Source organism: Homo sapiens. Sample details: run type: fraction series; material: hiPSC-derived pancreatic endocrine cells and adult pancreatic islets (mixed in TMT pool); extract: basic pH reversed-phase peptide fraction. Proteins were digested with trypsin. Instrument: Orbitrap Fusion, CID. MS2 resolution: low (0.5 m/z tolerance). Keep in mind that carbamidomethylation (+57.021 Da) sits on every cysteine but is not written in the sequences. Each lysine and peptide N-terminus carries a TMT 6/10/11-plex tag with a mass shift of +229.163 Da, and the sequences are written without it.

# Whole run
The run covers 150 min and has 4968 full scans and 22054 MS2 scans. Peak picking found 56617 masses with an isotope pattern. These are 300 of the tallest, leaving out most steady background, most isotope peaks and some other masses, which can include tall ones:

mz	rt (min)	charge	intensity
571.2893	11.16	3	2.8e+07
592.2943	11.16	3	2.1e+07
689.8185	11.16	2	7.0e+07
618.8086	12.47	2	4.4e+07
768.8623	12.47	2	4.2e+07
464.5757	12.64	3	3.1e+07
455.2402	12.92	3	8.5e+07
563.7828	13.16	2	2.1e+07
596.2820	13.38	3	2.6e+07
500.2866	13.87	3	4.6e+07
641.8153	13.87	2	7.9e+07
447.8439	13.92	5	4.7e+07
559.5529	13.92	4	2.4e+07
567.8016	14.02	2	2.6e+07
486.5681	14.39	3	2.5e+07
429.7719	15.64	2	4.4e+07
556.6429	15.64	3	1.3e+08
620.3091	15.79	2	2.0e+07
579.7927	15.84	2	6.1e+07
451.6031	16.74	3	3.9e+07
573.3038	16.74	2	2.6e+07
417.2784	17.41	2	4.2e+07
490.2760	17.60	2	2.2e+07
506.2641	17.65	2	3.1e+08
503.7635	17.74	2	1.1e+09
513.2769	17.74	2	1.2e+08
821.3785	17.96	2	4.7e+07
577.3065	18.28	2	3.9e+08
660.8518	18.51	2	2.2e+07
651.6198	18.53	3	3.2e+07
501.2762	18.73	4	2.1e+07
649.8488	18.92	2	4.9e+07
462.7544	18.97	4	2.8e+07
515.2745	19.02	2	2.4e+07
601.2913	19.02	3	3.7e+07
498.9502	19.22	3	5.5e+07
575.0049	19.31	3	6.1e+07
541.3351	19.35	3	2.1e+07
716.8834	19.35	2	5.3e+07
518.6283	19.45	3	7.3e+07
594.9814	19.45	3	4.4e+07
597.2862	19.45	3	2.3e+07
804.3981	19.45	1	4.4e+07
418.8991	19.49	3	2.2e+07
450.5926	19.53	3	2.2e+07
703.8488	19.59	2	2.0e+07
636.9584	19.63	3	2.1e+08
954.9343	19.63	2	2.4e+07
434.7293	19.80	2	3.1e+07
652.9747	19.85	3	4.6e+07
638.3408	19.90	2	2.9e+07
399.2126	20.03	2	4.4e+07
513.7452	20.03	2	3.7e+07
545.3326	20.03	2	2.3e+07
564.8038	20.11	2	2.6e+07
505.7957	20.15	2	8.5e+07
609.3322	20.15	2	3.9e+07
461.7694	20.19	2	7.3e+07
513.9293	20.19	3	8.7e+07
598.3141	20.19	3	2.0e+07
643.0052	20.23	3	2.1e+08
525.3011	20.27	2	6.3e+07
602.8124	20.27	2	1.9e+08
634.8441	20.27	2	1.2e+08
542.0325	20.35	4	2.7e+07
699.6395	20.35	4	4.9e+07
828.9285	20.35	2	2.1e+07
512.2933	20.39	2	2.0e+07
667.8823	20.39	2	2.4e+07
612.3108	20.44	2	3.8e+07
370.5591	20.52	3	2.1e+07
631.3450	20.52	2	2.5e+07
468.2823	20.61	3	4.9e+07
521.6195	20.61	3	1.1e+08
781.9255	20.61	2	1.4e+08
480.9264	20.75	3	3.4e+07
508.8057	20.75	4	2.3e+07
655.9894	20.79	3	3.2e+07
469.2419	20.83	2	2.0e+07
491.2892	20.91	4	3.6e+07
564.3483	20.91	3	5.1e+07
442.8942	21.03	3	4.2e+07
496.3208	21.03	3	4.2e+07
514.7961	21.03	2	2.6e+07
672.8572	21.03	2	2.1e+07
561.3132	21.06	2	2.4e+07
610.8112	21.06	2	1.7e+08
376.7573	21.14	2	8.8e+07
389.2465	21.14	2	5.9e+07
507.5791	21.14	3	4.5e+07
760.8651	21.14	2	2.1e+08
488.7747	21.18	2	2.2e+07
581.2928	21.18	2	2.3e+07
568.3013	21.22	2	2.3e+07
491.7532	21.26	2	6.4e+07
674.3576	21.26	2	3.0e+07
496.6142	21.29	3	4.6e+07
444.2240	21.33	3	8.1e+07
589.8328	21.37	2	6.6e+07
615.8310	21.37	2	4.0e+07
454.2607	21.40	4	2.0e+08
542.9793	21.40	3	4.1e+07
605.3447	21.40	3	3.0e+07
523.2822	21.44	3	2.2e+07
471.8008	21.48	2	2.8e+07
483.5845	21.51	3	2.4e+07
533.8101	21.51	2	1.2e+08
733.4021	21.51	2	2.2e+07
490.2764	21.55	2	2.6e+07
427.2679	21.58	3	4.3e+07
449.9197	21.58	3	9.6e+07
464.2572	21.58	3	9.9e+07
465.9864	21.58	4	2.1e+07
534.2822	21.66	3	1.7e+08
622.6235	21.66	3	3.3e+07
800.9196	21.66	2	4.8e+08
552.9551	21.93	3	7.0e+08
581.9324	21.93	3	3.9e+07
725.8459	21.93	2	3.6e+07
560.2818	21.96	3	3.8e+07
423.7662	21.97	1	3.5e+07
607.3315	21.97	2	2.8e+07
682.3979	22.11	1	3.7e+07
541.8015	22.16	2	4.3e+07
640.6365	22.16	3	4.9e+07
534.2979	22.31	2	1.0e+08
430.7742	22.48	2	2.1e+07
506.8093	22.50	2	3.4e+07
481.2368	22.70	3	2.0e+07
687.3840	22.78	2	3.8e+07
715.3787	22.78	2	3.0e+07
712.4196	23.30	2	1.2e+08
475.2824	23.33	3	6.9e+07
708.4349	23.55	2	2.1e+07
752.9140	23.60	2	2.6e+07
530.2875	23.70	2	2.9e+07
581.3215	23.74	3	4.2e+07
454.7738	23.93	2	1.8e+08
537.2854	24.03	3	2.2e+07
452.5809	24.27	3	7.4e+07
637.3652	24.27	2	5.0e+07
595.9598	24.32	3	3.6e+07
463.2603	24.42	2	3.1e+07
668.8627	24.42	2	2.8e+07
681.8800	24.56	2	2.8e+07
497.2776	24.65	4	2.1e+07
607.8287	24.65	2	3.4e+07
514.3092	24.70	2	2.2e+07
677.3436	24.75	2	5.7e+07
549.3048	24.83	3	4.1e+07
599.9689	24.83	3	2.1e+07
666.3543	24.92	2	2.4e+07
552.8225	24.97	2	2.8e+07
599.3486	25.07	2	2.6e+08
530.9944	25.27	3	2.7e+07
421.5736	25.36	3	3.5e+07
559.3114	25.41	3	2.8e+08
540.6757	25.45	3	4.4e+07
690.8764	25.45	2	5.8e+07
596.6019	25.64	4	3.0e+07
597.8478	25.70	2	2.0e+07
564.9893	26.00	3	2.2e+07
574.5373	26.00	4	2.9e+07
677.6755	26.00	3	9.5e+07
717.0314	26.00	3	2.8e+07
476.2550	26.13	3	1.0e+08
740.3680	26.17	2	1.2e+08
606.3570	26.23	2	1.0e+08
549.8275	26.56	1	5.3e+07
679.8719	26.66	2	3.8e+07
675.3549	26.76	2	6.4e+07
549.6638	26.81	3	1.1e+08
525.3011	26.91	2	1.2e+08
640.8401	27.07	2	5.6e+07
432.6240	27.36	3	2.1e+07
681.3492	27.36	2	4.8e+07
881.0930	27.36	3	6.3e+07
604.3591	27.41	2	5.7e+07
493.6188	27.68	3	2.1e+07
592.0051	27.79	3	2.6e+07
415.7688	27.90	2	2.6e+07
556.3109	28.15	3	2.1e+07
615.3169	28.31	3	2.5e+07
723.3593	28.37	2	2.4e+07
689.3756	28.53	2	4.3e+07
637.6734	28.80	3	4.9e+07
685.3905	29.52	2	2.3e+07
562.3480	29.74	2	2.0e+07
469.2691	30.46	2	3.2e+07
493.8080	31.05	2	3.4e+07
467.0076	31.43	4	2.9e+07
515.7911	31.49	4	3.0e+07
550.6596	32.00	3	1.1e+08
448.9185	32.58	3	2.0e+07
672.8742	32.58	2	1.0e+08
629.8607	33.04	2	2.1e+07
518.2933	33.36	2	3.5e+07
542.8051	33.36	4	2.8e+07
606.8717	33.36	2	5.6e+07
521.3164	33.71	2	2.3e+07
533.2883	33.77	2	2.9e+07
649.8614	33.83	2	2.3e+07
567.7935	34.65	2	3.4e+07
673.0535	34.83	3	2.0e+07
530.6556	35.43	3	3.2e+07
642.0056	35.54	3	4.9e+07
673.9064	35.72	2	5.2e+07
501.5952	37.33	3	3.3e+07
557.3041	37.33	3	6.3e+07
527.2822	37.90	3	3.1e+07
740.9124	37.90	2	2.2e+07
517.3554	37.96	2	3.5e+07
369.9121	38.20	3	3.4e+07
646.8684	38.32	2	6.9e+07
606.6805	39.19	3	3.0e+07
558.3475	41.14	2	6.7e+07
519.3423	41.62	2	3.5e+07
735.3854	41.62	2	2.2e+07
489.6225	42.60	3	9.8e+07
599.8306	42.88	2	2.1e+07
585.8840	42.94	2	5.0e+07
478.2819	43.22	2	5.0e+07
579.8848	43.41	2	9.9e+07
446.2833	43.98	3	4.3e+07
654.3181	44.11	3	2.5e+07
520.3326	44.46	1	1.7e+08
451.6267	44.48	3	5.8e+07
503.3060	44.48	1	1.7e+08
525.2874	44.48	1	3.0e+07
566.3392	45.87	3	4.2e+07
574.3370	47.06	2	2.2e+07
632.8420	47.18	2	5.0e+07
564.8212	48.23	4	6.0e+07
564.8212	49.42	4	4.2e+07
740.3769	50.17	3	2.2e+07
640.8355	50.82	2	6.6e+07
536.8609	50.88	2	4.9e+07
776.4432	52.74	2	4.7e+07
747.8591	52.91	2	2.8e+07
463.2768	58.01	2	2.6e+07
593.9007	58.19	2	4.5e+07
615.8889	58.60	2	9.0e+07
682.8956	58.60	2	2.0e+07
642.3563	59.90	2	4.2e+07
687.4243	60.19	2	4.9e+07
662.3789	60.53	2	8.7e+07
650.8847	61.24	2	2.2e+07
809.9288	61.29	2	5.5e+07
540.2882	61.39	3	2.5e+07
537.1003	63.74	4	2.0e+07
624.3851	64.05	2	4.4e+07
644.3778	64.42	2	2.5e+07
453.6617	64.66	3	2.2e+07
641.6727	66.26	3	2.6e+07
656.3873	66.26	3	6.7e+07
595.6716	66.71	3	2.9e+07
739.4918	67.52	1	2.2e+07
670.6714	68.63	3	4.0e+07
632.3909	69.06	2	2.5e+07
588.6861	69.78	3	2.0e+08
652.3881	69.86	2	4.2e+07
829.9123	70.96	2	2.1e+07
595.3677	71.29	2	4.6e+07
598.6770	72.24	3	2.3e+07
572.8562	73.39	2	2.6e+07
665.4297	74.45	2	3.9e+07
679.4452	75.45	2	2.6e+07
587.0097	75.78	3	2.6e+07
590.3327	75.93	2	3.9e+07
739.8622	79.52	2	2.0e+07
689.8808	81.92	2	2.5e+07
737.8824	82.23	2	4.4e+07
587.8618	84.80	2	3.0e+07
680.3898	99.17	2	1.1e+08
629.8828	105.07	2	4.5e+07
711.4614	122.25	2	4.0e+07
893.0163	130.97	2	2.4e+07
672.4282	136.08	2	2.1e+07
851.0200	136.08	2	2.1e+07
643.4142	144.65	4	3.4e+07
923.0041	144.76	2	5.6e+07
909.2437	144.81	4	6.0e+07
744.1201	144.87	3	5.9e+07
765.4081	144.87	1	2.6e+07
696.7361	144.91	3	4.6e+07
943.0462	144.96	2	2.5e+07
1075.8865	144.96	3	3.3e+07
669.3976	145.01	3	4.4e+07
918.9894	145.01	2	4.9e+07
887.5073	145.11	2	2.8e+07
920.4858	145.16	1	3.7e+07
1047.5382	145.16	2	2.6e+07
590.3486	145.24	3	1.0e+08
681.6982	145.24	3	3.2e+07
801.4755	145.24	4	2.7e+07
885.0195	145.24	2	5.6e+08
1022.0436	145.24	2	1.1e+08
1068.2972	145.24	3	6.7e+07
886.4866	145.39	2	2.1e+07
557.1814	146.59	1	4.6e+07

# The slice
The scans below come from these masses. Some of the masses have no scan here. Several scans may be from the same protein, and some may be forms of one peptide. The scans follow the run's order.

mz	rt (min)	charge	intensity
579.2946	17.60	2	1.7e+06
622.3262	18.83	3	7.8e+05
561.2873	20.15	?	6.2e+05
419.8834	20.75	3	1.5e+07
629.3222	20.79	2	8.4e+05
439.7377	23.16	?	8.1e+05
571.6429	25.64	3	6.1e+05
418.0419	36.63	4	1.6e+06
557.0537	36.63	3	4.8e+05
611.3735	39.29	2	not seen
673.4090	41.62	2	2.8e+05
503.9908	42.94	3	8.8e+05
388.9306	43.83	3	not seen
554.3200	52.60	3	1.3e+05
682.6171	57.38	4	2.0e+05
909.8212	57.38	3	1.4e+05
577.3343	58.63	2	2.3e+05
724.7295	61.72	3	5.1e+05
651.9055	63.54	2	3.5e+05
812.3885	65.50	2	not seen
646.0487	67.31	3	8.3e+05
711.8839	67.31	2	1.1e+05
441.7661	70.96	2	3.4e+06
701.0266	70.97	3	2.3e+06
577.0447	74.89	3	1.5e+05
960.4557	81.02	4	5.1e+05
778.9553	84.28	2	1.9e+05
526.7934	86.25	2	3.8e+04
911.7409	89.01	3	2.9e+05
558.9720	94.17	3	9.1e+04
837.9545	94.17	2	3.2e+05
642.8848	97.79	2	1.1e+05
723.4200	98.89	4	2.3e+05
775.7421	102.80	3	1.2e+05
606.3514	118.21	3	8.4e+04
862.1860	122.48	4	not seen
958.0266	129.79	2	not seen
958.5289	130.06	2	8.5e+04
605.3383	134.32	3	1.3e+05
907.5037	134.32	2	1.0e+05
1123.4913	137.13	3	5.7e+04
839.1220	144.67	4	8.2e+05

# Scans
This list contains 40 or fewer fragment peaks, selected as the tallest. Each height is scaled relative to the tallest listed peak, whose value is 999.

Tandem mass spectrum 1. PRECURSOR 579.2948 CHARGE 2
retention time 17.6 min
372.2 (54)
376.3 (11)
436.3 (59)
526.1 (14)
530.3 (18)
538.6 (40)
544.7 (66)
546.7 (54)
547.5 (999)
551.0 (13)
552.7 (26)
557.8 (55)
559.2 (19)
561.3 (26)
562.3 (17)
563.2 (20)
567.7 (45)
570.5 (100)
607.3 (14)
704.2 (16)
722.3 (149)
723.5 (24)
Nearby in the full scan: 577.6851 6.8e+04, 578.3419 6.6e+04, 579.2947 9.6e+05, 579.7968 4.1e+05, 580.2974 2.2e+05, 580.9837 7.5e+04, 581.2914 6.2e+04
Suggested sequence: TYLDM[+15.9949]NR
Posterior probability: 0.90
Protein: Vacuolar protein sorting-associated protein 18 homolog (VPS18, Q9P253)
Annotation: 436.3 is y3, 570.5 is precursor-H2O++, 722.3 is b4, 723.5 is b4 13C

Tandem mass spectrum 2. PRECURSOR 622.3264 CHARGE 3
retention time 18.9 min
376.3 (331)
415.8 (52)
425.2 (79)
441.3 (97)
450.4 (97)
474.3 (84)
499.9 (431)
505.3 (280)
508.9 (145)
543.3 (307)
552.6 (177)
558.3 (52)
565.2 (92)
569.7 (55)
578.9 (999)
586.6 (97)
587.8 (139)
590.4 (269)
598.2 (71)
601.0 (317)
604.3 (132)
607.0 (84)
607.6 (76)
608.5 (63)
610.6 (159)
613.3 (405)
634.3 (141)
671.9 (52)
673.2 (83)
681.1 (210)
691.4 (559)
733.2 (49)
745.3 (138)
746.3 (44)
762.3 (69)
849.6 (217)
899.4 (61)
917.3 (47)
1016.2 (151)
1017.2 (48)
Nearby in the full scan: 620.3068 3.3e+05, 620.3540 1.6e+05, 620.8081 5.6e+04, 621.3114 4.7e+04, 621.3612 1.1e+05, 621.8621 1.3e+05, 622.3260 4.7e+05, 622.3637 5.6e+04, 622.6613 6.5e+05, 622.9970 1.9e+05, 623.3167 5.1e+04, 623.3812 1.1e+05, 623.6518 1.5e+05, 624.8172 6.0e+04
Suggested sequence: GAAGENTSVSAGEEK
Posterior probability: 0.99
Protein: Testis-specific Y-encoded-like protein 5 (TSPYL5, Q86VY4)
Annotation: 376.3 is y1, 415.8 is b7++, 425.2 is y6++, 450.4 is b8-H2O++, 499.9 is b9-H2O++, 505.3 is y2, 508.9 is b9++, 543.3 is b10-H2O++, 552.6 is b10++, 578.9 is b11-H2O++, 587.8 is b11++, 634.3 is y3, 671.9 is b13-H2O++, 681.1 is b13++, 691.4 is y4, 762.3 is y5, 849.6 is y6, 899.4 is b8-H2O, 917.3 is b8

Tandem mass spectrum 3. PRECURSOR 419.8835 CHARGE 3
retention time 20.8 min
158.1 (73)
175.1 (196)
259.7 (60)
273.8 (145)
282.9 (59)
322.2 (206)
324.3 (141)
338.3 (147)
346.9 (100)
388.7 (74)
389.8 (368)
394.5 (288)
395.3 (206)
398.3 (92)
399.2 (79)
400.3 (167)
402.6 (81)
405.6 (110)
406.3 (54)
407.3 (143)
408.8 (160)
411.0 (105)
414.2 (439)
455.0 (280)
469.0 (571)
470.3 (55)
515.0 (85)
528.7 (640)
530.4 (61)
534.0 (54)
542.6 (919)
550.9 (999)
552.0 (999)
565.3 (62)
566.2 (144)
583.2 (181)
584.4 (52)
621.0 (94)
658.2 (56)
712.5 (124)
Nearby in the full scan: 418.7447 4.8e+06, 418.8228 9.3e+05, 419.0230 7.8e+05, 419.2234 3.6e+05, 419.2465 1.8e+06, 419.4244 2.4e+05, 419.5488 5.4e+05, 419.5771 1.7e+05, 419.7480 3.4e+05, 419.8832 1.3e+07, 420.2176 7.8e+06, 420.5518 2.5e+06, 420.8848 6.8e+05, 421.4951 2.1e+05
Suggested sequence: CRENFFR
Posterior probability: 0.99
Protein: Laminin subunit gamma-1 (LAMC1, P11047)
Annotation: 158.1 is y1-NH3, 175.1 is y1, 273.8 is b2++, 322.2 is y2, 338.3 is b3++, 414.2 is precursor-H2O+++, 469.0 is y3 or b5++, 542.6 is b6++, 583.2 is y4, 584.4 is y4 13C, 658.2 is b3-NH3, 712.5 is y5

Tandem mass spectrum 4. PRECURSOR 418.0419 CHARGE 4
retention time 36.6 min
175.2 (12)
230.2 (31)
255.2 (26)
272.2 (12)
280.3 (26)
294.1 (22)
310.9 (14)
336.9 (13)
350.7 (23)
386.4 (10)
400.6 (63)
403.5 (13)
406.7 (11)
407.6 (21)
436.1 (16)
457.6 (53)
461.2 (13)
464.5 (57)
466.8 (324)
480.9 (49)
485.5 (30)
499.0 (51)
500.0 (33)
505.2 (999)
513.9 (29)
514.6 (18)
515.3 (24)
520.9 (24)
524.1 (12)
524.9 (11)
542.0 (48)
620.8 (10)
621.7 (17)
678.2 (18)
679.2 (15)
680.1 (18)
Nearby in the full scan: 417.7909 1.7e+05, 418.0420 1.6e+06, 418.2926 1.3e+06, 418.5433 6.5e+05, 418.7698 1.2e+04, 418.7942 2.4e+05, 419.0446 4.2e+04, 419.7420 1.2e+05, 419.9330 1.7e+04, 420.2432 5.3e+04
Suggested sequence: KIVQLKPR
Posterior probability: 0.99
Protein: Desmoplakin (DSP, P15924)
Annotation: 255.2 is y2-NH3, 350.7 is b2++, 464.5 is b4++, 466.8 is b6+++, 485.5 is y6++, 520.9 is b5++, 542.0 is y7++

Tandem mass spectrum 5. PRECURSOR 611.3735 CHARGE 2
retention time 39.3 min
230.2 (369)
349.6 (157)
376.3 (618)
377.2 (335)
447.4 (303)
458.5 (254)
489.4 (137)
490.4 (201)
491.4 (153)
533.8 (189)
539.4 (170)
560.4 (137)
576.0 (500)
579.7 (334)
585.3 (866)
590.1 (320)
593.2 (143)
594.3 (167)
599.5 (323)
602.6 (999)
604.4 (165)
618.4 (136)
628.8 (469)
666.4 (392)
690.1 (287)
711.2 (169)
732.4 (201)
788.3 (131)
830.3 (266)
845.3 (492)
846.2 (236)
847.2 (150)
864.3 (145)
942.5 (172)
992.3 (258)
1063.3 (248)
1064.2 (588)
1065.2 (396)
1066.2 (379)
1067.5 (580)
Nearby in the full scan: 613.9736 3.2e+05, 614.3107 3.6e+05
Suggested sequence: FGGLQNK
Posterior probability: 0.99
Protein: Structural maintenance of chromosomes flexible hinge domain-containing protein 1 (SMCHD1, A6NHR9)
Annotation: 376.3 is y1, 490.4 is y2, 602.6 is precursor-H2O++, 604.4 is b4, 618.4 is y3, 732.4 is b5, 788.3 is y5, 845.3 is y6, 846.2 is y6 13C

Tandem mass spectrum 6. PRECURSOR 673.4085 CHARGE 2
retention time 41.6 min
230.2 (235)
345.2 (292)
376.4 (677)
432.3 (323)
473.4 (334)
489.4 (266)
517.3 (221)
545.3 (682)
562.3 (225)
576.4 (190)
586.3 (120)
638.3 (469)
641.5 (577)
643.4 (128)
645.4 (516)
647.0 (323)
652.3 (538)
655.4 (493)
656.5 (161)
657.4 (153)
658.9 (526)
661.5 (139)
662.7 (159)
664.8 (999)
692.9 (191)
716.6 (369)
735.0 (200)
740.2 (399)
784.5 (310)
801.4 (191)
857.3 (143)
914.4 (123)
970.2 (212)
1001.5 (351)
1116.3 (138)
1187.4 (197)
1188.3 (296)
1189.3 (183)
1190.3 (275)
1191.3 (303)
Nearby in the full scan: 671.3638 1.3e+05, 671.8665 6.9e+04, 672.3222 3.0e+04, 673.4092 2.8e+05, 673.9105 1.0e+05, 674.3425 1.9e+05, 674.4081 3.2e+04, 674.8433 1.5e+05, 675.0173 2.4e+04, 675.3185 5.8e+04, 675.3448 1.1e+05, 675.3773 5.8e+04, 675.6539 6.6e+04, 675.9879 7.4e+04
Suggested sequence: DSLQPSIK
Posterior probability: 0.99
Protein: Vezatin (VEZT, Q9HBM0)
Annotation: 345.2 is b1, 376.4 is y1, 432.3 is b2, 489.4 is y2, 517.3 is a3, 545.3 is b3, 576.4 is y3, 655.4 is b4-H2O, 664.8 is precursor-H2O++, 801.4 is y5, 1001.5 is y7

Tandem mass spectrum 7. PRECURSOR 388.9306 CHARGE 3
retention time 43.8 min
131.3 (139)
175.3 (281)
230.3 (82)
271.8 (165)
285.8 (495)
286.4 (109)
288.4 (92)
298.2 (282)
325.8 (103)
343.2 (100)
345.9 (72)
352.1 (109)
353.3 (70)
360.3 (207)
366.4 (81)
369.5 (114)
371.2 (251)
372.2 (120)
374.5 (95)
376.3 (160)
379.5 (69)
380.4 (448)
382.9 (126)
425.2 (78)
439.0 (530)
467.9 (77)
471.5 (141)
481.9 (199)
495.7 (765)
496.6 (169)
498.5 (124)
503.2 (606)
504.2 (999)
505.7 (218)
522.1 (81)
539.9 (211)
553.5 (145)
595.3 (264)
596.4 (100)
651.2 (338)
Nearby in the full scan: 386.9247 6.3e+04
Suggested sequence: LARPPLLR
Posterior probability: 0.99
Protein: Decapping and exoribonuclease protein (DXO, O77932)
Annotation: 175.3 is y1, 285.8 is b3++, 288.4 is y2, 298.2 is y5++, 343.2 is b1, 376.3 is y6++, 382.9 is b5++, 495.7 is b7++, 498.5 is y4, 553.5 is b3-NH3, 595.3 is y5, 596.4 is y5 13C

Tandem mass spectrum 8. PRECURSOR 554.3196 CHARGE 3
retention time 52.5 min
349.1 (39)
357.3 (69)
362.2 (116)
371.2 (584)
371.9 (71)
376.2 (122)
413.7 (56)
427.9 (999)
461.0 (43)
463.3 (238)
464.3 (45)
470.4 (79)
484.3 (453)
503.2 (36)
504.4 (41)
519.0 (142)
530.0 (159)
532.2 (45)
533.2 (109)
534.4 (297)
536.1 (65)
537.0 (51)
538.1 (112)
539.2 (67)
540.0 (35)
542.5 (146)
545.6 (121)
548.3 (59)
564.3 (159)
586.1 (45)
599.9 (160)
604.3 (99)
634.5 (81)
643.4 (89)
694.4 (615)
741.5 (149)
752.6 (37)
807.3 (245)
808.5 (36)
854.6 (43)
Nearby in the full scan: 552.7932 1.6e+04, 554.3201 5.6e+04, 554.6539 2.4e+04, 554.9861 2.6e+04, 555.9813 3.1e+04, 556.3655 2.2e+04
Suggested sequence: SSVTHLLCASK
Posterior probability: 0.99
Protein: Sodium-coupled neutral amino acid symporter 2 (SLC38A2, Q96QD8)
Annotation: 362.2 is b5-H2O++, 371.2 is b5++, 376.2 is y1 or a2, 427.9 is b6++, 461.0 is y6++, 463.3 is y2, 464.3 is y2 13C, 484.3 is b7++, 503.2 is b3, 534.4 is y3, 564.3 is b8++, 599.9 is b9++, 604.3 is b4, 634.5 is b10-H2O++, 643.4 is b10++, 694.4 is y4, 741.5 is b5, 807.3 is y5, 808.5 is y5 13C, 854.6 is b6

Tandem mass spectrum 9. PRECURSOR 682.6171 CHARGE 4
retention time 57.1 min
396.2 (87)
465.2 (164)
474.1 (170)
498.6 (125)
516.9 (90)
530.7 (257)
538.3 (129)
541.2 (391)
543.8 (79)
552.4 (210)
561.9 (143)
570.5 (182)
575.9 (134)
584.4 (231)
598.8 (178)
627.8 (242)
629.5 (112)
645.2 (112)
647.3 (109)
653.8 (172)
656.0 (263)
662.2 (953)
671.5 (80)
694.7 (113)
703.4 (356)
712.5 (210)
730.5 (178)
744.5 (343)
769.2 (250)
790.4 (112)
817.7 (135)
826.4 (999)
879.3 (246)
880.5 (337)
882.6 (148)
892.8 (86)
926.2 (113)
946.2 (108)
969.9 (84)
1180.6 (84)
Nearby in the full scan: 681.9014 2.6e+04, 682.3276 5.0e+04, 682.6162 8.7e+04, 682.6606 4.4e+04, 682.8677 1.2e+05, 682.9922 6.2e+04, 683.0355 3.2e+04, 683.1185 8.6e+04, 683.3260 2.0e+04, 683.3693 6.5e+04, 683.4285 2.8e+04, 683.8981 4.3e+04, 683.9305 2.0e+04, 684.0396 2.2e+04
Suggested sequence: VPSGGYSSINNVQDPQKPEPR
Posterior probability: 0.99
Protein: Endoplasmic reticulum mannosyl-oligosaccharide 1,2-alpha-mannosidase (MAN1B1, Q9UKM7)
Annotation: 541.2 is y7++, 552.4 is b4-H2O, 570.5 is b4, 662.2 is y9++, 769.2 is y11++, 790.4 is b6, 826.4 is y12++, 882.6 is y13++, 926.2 is y14++, 969.9 is y15++

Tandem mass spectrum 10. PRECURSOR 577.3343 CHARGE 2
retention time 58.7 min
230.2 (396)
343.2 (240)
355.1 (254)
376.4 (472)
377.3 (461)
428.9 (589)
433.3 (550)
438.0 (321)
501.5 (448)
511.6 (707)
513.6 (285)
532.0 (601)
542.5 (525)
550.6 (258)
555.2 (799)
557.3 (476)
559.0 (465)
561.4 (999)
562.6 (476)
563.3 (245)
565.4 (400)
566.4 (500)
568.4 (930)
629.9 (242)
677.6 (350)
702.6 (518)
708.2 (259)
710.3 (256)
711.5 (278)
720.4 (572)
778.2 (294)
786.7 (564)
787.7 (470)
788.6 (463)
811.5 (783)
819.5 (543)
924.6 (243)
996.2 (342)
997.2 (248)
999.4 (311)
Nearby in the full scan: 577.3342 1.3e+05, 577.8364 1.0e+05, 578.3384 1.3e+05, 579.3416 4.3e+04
Suggested sequence: LTIYVCR
Posterior probability: 0.99
Protein: Upstream-binding protein 1 (UBP1, Q9NZI7)
Annotation: 343.2 is b1, 557.3 is b3, 568.4 is precursor-H2O++, 710.3 is y5, 720.4 is b4, 811.5 is y6, 819.5 is b5

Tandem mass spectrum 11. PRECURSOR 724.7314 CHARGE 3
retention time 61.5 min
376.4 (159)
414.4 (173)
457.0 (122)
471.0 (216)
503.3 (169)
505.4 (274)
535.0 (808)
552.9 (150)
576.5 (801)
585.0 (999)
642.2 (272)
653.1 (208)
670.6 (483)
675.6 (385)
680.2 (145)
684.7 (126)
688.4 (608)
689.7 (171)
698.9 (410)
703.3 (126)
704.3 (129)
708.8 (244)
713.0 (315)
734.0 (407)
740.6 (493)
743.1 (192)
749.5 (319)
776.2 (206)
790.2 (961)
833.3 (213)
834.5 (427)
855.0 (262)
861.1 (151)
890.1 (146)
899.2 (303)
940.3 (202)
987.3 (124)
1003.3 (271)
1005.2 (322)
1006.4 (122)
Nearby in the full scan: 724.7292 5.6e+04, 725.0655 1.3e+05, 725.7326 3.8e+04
Suggested sequence: AHLM[+15.9949]EIQVN[+0.9840]GGTVAEK
Posterior probability: 0.95
Protein: Large ribosomal subunit protein uL3 (RPL3, P39023)
Annotation: 376.4 is y1, 414.4 is b5++, 503.3 is y8++, 535.0 is b7++, 552.9 is y9++, 576.5 is y3, 642.2 is b9++, 670.6 is b10++, 680.2 is b4-H2O, 689.7 is b11-H2O++, 698.9 is b11++, 749.5 is b12++, 776.2 is y5, 833.3 is y6, 834.5 is b14++, 899.2 is b15++, 940.3 is b6, 1005.2 is y8

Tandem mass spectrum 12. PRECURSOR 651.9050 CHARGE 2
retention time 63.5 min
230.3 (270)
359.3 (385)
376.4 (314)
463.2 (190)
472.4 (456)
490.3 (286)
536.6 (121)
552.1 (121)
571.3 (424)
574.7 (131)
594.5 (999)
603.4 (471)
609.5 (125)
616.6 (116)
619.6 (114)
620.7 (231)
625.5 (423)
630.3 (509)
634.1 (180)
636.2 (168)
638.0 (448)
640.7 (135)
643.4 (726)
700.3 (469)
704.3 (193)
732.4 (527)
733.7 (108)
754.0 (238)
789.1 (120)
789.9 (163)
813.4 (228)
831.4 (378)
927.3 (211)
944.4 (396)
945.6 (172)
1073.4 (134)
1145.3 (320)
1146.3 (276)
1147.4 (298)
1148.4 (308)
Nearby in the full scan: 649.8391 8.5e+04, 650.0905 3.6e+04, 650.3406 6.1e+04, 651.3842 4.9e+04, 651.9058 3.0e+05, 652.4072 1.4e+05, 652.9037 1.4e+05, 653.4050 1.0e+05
Suggested sequence: ELVELNK
Posterior probability: 0.99
Protein: Chromosome-associated kinesin KIF4A (KIF4A, O95239)
Annotation: 359.3 is b1, 376.4 is y1, 472.4 is b2 or y2-H2O, 490.3 is y2, 571.3 is b3, 603.4 is y3, 700.3 is b4, 732.4 is y4, 813.4 is b5, 831.4 is y5, 927.3 is b6, 944.4 is y6, 945.6 is y6 13C

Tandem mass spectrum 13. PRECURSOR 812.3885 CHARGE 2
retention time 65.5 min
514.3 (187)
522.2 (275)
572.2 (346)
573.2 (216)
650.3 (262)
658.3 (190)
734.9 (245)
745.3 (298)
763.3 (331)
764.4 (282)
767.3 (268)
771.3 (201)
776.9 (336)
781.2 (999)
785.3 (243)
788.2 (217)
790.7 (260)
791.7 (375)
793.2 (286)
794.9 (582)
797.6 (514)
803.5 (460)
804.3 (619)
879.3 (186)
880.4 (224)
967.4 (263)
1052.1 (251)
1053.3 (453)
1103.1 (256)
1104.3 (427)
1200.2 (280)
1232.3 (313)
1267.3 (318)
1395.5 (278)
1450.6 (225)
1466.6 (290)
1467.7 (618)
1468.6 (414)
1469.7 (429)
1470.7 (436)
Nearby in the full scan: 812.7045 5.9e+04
Suggested sequence: YEQICEFYSR
Posterior probability: 0.90
Protein: Zinc finger protein 618 (ZNF618, Q5T7W0)
Annotation: 522.2 is b2, 572.2 is y4, 650.3 is b3, 745.3 is b4-H2O, 763.3 is b4, 803.5 is precursor-H2O++, 804.3 is precursor-NH3++

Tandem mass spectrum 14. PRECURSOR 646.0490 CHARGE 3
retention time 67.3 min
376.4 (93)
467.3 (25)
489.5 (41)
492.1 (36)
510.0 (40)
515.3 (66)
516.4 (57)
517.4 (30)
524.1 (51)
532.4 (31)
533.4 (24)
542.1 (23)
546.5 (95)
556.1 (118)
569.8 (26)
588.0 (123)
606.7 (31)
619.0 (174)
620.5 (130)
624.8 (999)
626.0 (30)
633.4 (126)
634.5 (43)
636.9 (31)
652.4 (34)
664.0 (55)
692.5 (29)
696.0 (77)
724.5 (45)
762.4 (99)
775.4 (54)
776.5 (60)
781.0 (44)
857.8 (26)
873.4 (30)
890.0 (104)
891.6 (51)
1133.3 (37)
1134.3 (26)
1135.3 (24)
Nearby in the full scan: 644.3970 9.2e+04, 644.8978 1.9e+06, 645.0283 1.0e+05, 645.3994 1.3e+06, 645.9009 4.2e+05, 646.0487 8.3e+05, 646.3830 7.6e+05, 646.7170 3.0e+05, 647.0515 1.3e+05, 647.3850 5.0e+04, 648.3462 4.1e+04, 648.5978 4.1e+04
Suggested sequence: RLTVM[+15.9949]SLQESGLK
Posterior probability: 0.99
Protein: Filamin-B (FLNB, O75369)
Annotation: 376.4 is y1, 467.3 is b6++, 489.5 is y2, 524.1 is b7++, 546.5 is y3, 588.0 is b8++, 633.4 is y4, 634.5 is y4 13C, 652.4 is b9++, 696.0 is b10++, 724.5 is b11++, 762.4 is y5, 781.0 is b12++

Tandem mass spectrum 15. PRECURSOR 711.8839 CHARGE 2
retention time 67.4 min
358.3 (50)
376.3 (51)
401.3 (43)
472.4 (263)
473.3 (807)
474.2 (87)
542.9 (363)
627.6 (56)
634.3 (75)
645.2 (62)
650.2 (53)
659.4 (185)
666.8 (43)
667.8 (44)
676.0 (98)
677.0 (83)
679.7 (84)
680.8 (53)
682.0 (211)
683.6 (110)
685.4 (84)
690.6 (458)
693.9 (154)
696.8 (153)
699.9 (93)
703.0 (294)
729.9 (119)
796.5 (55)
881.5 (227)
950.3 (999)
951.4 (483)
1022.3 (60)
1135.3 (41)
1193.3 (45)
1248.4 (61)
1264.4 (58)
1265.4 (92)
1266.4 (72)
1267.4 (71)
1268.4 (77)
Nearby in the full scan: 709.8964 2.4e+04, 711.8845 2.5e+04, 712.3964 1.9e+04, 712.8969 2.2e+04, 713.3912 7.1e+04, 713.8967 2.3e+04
Suggested sequence: GADPLIGTMYR
Posterior probability: 0.98
Protein: Ankyrin repeat- and BTB/POZ domain-containing protein 3 (ABTB3, A6QL63)
Annotation: 358.3 is b2, 473.3 is b3, 474.2 is b3 13C, 683.6 is b5, 703.0 is precursor-H2O++, 796.5 is b6, 950.3 is y8, 951.4 is y8 13C

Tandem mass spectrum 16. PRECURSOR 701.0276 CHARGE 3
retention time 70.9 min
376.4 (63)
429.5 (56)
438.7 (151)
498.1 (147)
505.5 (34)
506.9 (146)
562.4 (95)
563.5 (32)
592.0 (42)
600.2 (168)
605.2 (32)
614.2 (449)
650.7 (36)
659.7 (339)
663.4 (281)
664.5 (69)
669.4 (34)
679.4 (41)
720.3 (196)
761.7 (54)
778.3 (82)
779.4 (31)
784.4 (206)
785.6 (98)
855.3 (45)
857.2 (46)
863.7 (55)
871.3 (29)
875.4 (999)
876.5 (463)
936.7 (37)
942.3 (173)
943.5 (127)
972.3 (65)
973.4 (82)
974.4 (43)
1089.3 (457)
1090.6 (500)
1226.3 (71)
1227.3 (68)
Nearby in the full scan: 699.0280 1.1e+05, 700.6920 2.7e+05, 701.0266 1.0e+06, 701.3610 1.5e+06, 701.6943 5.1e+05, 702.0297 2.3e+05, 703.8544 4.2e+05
Suggested sequence: YIYDSAFHPDTGEK
Posterior probability: 0.99
Protein: Sideroflexin-1 (SFXN1, Q9H9B4)
Annotation: 438.7 is y6++, 498.1 is y7-H2O++ or y7-NH3++, 506.9 is y7++, 562.4 is y3, 563.5 is y3 13C, 614.2 is b8++, 659.7 is y10++, 663.4 is y4, 664.5 is y4 13C, 669.4 is b3, 720.3 is b10++, 778.3 is y5, 779.4 is y5 13C, 784.4 is b4, 785.6 is b4 13C, 857.2 is y6-H2O, 871.3 is b5, 875.4 is y6, 876.5 is y6 13C, 942.3 is b6, 1089.3 is b7

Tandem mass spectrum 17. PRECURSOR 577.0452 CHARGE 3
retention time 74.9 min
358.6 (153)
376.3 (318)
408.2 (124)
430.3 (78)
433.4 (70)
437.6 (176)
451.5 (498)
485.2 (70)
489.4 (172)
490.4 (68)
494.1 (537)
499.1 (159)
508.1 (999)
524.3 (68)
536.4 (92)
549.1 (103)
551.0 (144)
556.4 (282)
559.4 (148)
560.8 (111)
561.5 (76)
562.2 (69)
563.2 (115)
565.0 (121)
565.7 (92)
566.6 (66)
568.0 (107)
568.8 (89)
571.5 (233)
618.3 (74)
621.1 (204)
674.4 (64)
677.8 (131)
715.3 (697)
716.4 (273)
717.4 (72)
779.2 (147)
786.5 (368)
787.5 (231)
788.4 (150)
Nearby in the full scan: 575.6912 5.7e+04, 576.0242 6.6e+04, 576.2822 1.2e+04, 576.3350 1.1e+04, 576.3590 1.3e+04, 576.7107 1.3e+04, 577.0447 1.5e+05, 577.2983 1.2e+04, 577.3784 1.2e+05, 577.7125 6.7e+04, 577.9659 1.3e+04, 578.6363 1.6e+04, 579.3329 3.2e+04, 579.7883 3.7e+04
Suggested sequence: KINSLPEIK
Posterior probability: 0.99
Protein: E3 ubiquitin-protein ligase RNF139 (RNF139, Q8WU17)
Annotation: 358.6 is y4++, 376.3 is y1, 451.5 is b4++, 489.4 is y2, 490.4 is y2 13C, 499.1 is b5-H2O++, 508.1 is b5++, 556.4 is b6++, 618.3 is y3, 621.1 is b7++, 677.8 is b8++, 715.3 is y4, 716.4 is y4 13C, 786.5 is a3

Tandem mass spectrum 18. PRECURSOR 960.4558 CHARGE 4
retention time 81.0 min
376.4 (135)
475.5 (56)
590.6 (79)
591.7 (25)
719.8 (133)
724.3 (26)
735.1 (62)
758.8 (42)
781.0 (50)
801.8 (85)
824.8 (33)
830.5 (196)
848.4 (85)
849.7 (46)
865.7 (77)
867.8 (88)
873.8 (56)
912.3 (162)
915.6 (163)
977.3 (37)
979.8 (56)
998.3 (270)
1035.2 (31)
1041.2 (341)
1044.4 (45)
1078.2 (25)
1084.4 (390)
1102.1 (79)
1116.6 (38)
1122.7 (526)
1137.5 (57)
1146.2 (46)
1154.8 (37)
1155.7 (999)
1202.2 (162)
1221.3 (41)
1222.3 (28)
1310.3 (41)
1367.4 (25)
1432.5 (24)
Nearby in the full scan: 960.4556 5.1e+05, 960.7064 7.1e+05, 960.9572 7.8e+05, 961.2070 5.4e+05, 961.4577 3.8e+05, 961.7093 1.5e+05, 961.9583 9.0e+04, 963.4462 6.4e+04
Suggested sequence: CGSGPVHISGQHLVAVEEDAESEDEEEEDVK
Posterior probability: 0.99
Protein: Nucleophosmin (NPM1, P06748)
Annotation: 376.4 is y1, 475.5 is y2, 590.6 is y3, 591.7 is y3 13C, 719.8 is y4 or y10++, 724.3 is b12++, 801.8 is b21+++, 848.4 is y5, 865.7 is b15++, 979.8 is b17++, 1041.2 is b27+++, 1044.4 is b18++, 1137.5 is b20++, 1367.4 is b24++

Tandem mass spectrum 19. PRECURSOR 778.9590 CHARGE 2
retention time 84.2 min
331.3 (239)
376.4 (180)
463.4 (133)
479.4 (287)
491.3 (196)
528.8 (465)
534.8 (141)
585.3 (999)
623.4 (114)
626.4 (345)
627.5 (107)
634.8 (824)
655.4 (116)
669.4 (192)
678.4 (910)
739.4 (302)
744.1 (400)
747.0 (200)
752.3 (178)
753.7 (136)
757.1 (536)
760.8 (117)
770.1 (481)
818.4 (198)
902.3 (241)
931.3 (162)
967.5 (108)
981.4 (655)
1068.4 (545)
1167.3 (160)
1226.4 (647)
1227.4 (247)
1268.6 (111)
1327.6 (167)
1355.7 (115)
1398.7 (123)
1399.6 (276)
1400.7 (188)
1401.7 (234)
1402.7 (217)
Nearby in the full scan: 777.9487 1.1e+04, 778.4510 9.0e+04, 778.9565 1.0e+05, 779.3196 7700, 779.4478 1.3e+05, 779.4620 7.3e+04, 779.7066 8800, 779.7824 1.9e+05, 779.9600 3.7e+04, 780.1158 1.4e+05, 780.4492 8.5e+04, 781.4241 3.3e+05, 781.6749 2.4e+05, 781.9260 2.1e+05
Suggested sequence: TPNLYIYSK
Posterior probability: 0.99
Protein: ZZ-type zinc finger-containing protein 3 (ZZZ3, Q8IYH5)
Annotation: 331.3 is b1, 376.4 is y1, 463.4 is y2, 626.4 is y3, 627.5 is y3 13C, 655.4 is b4, 739.4 is y4, 770.1 is precursor-H2O++, 818.4 is b5, 902.3 is y5, 931.3 is b6, 1226.4 is y8, 1227.4 is y8 13C

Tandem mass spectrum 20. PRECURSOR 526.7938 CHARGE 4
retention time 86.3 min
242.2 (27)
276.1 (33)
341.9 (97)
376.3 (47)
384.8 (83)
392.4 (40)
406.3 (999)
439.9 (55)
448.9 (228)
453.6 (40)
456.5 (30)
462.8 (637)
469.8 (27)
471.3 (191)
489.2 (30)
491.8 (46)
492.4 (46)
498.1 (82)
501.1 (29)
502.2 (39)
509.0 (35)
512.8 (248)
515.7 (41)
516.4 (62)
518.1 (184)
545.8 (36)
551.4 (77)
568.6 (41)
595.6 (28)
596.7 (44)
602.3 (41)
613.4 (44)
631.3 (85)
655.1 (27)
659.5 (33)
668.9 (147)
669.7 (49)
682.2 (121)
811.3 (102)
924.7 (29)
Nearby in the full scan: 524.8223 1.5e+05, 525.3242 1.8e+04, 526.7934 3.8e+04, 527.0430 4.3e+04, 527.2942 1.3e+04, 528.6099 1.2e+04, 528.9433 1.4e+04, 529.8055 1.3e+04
Suggested sequence: no peptide assigned

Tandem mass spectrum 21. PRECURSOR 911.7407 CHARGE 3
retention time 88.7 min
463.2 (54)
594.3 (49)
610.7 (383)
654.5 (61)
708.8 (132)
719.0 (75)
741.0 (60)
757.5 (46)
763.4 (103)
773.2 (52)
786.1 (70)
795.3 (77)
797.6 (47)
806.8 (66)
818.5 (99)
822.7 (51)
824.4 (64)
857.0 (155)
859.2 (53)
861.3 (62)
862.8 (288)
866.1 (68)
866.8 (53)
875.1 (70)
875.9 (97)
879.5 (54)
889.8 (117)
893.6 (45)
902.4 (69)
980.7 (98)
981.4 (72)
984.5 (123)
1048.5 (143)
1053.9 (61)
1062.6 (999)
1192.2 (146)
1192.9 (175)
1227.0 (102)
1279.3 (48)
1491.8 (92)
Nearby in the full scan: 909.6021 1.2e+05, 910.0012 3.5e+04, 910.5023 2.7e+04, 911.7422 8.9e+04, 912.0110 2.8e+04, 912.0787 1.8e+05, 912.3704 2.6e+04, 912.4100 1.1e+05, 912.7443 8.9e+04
Suggested sequence: NLHYFNSDSFASHPNYPYSDE
Posterior probability: 0.99
Protein: Aldo-keto reductase family 1 member C3 (AKR1C3, P42330)
Annotation: 594.3 is b3, 610.7 is b8++, 708.8 is b16+++, 719.0 is b10-H2O++, 763.4 is b11++, 773.2 is y6, 818.5 is b19-H2O+++, 862.8 is b20+++, 875.9 is b13++, 984.5 is y8, 1062.6 is b16++, 1192.9 is b18++, 1227.0 is b19-H2O++

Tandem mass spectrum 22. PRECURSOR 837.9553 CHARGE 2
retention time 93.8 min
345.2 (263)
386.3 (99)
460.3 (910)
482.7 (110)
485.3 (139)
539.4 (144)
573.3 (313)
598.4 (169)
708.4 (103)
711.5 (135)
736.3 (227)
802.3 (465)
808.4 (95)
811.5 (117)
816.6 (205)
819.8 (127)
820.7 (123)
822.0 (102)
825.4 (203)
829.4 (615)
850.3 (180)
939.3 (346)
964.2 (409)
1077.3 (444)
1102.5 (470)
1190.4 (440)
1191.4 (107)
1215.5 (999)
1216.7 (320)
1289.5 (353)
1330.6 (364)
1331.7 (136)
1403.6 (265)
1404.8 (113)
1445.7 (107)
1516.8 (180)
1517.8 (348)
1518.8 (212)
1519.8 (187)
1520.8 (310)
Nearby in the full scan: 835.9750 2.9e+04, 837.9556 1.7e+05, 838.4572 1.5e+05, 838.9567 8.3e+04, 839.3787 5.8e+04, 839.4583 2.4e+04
Suggested sequence: DDLYNNLIVNPR
Posterior probability: 0.99
Protein: Arginase-2, mitochondrial (ARG2, P78540)
Annotation: 345.2 is b1, 386.3 is y3, 460.3 is b2, 485.3 is y4, 573.3 is b3, 598.4 is y5, 708.4 is a4, 711.5 is y6, 736.3 is b4, 808.4 is y7-NH3, 825.4 is y7, 850.3 is b5, 939.3 is y8, 964.2 is b6, 1077.3 is b7, 1102.5 is y9, 1190.4 is b8, 1191.4 is b8 13C, 1215.5 is y10, 1289.5 is b9, 1330.6 is y11, 1331.7 is y11 13C, 1403.6 is b10, 1404.8 is b10 13C

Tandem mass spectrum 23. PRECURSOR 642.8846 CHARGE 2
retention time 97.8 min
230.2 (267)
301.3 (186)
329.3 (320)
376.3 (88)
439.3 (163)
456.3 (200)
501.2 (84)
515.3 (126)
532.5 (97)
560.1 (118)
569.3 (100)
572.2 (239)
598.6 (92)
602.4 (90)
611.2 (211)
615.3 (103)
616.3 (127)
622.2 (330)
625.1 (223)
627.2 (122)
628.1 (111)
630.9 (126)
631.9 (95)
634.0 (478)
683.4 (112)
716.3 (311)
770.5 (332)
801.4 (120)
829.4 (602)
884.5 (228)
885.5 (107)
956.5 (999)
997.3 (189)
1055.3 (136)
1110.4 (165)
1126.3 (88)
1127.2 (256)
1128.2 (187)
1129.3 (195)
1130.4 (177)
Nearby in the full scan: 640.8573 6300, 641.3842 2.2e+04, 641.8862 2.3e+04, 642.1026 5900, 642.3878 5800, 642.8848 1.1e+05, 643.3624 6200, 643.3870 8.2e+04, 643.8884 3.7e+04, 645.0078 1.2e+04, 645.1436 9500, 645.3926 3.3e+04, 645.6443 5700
Suggested sequence: VWSNIPAIR
Posterior probability: 0.99
Protein: DNA (cytosine-5)-methyltransferase 3-like (DNMT3L, Q9UJW3)
Annotation: 301.3 is a1, 329.3 is b1, 439.3 is y4-NH3, 456.3 is y4, 515.3 is b2, 569.3 is y5, 602.4 is b3, 634.0 is precursor-H2O++, 683.4 is y6, 716.3 is b4, 770.5 is y7, 829.4 is b5, 956.5 is y8

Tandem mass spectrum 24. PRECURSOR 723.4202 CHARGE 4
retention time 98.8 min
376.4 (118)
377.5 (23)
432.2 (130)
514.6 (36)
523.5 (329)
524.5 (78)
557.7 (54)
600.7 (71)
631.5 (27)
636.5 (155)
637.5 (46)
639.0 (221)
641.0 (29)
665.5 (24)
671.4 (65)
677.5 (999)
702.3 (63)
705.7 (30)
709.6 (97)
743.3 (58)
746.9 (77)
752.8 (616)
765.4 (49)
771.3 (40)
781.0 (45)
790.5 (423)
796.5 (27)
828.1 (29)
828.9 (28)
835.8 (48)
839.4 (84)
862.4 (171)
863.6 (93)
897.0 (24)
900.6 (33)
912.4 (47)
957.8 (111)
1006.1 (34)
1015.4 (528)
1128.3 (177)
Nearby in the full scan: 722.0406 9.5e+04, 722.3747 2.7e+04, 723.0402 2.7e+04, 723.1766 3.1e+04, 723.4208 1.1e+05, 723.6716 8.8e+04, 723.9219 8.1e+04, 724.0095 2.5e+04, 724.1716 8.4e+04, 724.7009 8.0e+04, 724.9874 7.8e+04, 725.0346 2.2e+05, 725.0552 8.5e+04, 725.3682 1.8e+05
Suggested sequence: KEGKPTIVEEDDPELFK
Posterior probability: 0.99
Protein: DnaJ homolog subfamily C member 8 (DNAJC8, O75937)
Annotation: 376.4 is y1, 377.5 is y1 13C, 432.2 is y5++, 523.5 is y2, 524.5 is y2 13C, 636.5 is y3, 637.5 is y3 13C, 639.0 is b11+++, 677.5 is b12+++, 709.6 is b13+++, 752.8 is b14+++, 765.4 is y4, 771.3 is b8++, 790.5 is b15+++, 835.8 is b9++, 839.4 is b16+++, 862.4 is y5, 957.8 is b11++, 1015.4 is b12++, 1128.3 is b14++

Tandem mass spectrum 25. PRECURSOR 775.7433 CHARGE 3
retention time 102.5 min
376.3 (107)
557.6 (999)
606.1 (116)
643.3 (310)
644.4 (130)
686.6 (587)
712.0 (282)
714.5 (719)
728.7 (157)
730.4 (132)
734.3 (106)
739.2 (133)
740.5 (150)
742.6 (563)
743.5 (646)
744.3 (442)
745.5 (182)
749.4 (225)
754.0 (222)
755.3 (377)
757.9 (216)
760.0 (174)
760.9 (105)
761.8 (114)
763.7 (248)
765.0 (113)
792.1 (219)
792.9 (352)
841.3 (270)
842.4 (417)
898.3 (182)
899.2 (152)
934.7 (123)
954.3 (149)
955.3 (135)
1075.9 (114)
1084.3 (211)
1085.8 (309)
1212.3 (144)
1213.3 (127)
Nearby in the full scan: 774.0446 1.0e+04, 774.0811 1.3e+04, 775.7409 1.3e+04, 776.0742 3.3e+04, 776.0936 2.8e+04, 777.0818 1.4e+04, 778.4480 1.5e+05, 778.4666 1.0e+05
Suggested sequence: LGRPSEEDEELVVPELER
Posterior probability: 0.99
Protein: A disintegrin and metalloproteinase with thrombospondin motifs 1 (ADAMTS1, Q9UHI8)
Annotation: 557.6 is b8++, 643.3 is y5, 644.4 is y5 13C, 686.6 is b10++, 728.7 is y12++, 740.5 is b5, 742.6 is y6, 792.9 is b12++, 842.4 is b13++, 1075.9 is b17++

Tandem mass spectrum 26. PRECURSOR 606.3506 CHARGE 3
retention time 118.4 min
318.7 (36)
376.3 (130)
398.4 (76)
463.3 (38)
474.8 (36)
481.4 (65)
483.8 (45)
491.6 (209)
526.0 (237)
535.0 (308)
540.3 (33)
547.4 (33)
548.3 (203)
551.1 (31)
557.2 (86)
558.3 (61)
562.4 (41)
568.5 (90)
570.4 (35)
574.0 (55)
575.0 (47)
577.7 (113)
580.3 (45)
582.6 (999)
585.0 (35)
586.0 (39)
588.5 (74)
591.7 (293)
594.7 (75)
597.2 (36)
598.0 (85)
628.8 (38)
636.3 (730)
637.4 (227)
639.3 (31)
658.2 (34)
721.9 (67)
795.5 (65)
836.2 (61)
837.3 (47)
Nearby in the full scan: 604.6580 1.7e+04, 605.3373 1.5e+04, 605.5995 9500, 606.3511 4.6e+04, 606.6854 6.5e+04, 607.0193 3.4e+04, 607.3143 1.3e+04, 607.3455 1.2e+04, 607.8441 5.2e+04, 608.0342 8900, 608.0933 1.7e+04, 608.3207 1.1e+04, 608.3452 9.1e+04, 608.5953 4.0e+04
Suggested sequence: VLTDHWSIPYK
Posterior probability: 0.99
Protein: Ubiquitin carboxyl-terminal hydrolase 24 (USP24, Q9UPU5)
Annotation: 376.3 is y1, 398.4 is b5++, 491.6 is b6++, 526.0 is b7-H2O++, 535.0 is b7++, 580.3 is y7++, 582.6 is b8-H2O++, 591.7 is b8++, 636.3 is y3, 637.4 is y3 13C, 658.2 is b4, 795.5 is b5

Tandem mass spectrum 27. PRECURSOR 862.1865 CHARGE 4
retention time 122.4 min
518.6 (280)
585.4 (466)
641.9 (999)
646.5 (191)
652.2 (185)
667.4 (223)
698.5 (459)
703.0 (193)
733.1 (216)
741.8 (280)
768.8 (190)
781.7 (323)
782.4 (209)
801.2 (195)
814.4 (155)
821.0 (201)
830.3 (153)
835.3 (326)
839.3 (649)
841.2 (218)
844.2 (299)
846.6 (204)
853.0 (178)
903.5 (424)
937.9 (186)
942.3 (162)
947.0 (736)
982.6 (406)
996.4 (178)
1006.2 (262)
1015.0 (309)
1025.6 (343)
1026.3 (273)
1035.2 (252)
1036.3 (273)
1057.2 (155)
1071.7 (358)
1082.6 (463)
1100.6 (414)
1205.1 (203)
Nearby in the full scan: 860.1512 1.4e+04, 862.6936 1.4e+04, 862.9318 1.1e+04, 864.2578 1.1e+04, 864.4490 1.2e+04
Suggested sequence: YYGQN[+0.9840]GQQILSASQDGTLQSFSTVHEK
Posterior probability: 0.80
Protein: WD repeat-containing protein 36 (WDR36, Q8NI36), if the peptide is right
Annotation: 741.8 is y4, 903.5 is y14++, 947.0 is y15++, 982.6 is y16++, 1026.3 is y17++, 1082.6 is y18++

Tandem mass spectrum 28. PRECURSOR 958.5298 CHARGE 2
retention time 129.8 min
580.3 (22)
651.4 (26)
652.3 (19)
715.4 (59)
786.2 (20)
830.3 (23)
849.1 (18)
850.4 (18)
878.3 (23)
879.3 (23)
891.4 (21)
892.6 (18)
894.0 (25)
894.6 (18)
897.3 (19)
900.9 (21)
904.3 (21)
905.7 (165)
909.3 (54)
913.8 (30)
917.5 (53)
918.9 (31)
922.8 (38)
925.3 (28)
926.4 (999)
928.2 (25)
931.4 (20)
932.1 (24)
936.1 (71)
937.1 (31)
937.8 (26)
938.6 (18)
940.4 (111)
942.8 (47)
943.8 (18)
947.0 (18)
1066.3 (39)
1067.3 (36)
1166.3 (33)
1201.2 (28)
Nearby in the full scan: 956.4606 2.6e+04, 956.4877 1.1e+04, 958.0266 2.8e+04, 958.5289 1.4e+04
Suggested sequence: not identified

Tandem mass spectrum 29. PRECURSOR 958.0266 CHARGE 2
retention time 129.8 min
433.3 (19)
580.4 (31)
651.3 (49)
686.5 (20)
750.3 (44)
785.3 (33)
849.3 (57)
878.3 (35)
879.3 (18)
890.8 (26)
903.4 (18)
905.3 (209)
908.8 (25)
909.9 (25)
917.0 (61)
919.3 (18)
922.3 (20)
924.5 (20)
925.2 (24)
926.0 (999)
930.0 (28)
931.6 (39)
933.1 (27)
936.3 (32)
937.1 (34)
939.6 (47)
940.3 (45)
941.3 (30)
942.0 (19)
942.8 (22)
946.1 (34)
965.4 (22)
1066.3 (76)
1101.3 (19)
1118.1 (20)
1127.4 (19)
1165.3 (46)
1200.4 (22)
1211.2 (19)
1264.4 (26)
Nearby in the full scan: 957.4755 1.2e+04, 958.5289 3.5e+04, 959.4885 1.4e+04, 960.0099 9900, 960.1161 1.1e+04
Suggested sequence: EMM[+15.9949]LVTSGAVAFGK
Posterior probability: 0.45
Other possibilities: EM[+15.9949]MLVTSGAVAFGK, probability 0.45
These differ only in where the modification sits.
Protein: Delta-1-pyrroline-5-carboxylate synthase (ALDH18A1, P54886)
Annotation for the first candidate: 580.4 is y3, 651.3 is y4, 849.3 is b5, 878.3 is y7, 879.3 is y7 13C, 965.4 is y8, 1165.3 is b9, 1264.4 is b10

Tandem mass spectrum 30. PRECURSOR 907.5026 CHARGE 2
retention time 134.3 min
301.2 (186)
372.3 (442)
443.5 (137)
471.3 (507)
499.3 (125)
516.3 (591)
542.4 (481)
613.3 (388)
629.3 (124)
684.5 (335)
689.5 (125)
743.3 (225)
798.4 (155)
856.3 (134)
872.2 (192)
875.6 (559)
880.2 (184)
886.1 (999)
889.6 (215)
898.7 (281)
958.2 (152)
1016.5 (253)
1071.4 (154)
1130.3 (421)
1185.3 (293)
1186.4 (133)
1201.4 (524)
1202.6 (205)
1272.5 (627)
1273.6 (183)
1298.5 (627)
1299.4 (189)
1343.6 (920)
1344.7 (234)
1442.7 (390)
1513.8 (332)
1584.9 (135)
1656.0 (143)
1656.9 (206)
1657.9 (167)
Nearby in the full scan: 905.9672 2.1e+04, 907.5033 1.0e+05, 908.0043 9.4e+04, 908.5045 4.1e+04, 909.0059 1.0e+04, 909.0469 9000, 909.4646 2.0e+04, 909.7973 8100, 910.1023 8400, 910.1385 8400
Suggested sequence: AAVAAANCINIPLMR
Posterior probability: 0.99
Protein: Sideroflexin-1 (SFXN1, Q9H9B4) (or a close relative)
Annotation: 301.2 is b1, 372.3 is b2, 443.5 is a3, 471.3 is b3, 499.3 is y4-NH3, 516.3 is y4, 542.4 is b4, 613.3 is b5, 629.3 is y5, 684.5 is b6, 743.3 is y6, 798.4 is b7, 856.3 is y7, 898.7 is precursor-H2O++, 1016.5 is y8, 1071.4 is b9, 1130.3 is y9, 1201.4 is y10, 1202.6 is y10 13C, 1272.5 is y11, 1273.6 is y11 13C, 1298.5 is b11, 1299.4 is b11 13C, 1343.6 is y12, 1344.7 is y12 13C, 1442.7 is y13, 1513.8 is y14

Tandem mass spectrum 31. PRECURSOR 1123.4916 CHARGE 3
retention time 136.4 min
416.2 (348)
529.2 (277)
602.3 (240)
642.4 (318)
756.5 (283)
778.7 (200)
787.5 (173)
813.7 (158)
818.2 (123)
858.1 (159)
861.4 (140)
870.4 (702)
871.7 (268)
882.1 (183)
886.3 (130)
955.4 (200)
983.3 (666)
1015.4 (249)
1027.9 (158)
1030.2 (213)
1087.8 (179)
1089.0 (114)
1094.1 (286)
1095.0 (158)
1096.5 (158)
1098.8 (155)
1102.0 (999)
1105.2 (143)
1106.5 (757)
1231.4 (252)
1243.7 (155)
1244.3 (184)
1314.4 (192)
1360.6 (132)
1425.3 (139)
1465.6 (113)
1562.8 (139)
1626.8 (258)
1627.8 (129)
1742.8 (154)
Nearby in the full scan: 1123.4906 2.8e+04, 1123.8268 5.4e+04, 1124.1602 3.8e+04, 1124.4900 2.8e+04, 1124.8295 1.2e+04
Suggested sequence: TRDGSDYEGWCWPGSAGYPDFTNPTM[+15.9949]R
Posterior probability: 0.90
Protein: Neutral alpha-glucosidase AB (GANAB, Q14697)
Annotation: 602.3 is b3, 778.7 is b11++, 813.7 is y15++, 861.4 is b6, 871.7 is b12++, 882.1 is y7, 983.3 is b15-H2O++, 1027.9 is b16++, 1094.1 is y9, 1095.0 is y9 13C, 1244.3 is b20++, 1314.4 is y11, 1425.3 is b23++, 1626.8 is y15, 1627.8 is y15 13C, 1742.8 is b12

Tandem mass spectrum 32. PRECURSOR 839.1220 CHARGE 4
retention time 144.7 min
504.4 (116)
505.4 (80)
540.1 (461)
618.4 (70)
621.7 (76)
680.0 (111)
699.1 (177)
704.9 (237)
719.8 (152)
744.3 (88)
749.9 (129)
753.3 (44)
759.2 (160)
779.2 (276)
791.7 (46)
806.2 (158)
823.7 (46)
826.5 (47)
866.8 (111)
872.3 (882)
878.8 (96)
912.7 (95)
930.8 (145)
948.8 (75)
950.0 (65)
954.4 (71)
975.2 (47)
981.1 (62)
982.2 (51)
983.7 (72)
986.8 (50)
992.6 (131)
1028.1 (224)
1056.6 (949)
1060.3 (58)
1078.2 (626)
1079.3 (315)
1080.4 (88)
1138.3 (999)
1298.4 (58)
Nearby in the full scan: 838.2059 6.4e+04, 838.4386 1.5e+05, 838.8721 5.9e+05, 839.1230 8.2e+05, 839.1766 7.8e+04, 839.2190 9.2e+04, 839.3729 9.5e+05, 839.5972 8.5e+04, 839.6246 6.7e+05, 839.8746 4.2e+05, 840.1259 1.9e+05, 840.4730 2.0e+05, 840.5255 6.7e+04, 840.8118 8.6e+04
Suggested sequence: TRDGSDYEGWCWPGSAGYPDFTNPTMR with an M+1 precursor
Posterior probability: 0.99
Protein: Neutral alpha-glucosidase AB (GANAB, Q14697)
Annotation: 504.4 is y4, 540.1 is y9++, 618.4 is y5, 621.7 is y10++, 699.1 is b10++, 719.8 is y6, 779.2 is b11++, 806.2 is y15++, 866.8 is y7, 872.3 is b12++, 983.7 is b15-H2O++, 992.6 is b15++, 1028.1 is b16++, 1056.6 is b17++, 1138.3 is b18++

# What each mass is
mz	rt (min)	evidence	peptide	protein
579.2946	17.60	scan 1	TYLDM[+15.9949]NR	VPS18
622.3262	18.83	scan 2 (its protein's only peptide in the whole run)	GAAGENTSVSAGEEK	TSPYL5 (rests on one peptide)
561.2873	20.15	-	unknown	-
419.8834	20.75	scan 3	CRENFFR	LAMC1
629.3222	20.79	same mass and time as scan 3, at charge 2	CRENFFR	LAMC1
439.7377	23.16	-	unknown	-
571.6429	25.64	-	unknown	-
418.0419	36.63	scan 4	KIVQLKPR	DSP
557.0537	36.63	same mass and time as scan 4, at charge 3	KIVQLKPR	DSP
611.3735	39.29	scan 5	FGGLQNK	SMCHD1
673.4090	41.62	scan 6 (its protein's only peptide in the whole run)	DSLQPSIK	VEZT (rests on one peptide)
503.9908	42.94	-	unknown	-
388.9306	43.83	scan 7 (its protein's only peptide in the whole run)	LARPPLLR	DXO (rests on one peptide)
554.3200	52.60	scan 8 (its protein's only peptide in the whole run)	SSVTHLLCASK	SLC38A2 (rests on one peptide)
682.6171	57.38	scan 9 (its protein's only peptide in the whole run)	VPSGGYSSINNVQDPQKPEPR	MAN1B1 (rests on one peptide)
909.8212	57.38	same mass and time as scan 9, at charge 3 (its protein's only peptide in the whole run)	VPSGGYSSINNVQDPQKPEPR	MAN1B1 (rests on one peptide)
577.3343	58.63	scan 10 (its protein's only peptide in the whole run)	LTIYVCR	UBP1 (rests on one peptide)
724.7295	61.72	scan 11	AHLM[+15.9949]EIQVN[+0.9840]GGTVAEK	RPL3
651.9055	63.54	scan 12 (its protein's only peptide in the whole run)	ELVELNK	KIF4A (rests on one peptide)
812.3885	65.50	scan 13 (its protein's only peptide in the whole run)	YEQICEFYSR	ZNF618 (rests on one peptide)
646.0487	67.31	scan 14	RLTVM[+15.9949]SLQESGLK	FLNB
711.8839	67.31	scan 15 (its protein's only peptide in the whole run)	GADPLIGTMYR	ABTB3 (rests on one peptide)
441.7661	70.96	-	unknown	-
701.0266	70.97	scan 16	YIYDSAFHPDTGEK	SFXN1
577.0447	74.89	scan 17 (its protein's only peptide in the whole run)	KINSLPEIK	RNF139 (rests on one peptide)
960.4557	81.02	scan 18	CGSGPVHISGQHLVAVEEDAESEDEEEEDVK	NPM1
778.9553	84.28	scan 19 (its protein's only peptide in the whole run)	TPNLYIYSK	ZZZ3 (rests on one peptide)
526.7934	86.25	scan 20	unknown	-
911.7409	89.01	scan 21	NLHYFNSDSFASHPNYPYSDE	AKR1C3
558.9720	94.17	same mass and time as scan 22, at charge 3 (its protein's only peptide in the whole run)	DDLYNNLIVNPR	ARG2 (rests on one peptide)
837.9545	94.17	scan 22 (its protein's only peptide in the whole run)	DDLYNNLIVNPR	ARG2 (rests on one peptide)
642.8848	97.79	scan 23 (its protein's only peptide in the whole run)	VWSNIPAIR	DNMT3L (rests on one peptide)
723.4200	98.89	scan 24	KEGKPTIVEEDDPELFK	DNAJC8
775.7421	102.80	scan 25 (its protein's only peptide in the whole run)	LGRPSEEDEELVVPELER	ADAMTS1 (rests on one peptide)
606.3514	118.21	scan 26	VLTDHWSIPYK	USP24
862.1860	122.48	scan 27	YYGQN[+0.9840]GQQILSASQDGTLQSFSTVHEK (uncertain)	WDR36, if the peptide is right
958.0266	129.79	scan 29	EMM[+15.9949]LVTSGAVAFGK (site uncertain)	ALDH18A1
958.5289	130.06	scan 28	unknown	-
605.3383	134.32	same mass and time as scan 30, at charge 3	AAVAAANCINIPLMR	SFXN1 (or a close relative)
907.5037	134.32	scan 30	AAVAAANCINIPLMR	SFXN1 (or a close relative)
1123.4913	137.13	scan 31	TRDGSDYEGWCWPGSAGYPDFTNPTM[+15.9949]R	GANAB
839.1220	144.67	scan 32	TRDGSDYEGWCWPGSAGYPDFTNPTMR with an M+1 precursor	GANAB

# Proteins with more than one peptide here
- Scans 16 and 30: 2 peptides of Sideroflexin-1 (SFXN1, Q9H9B4). These scans cover residues 73-86 and 183-197 of its 322 residues. 1 of the peptides could also come from a close relative.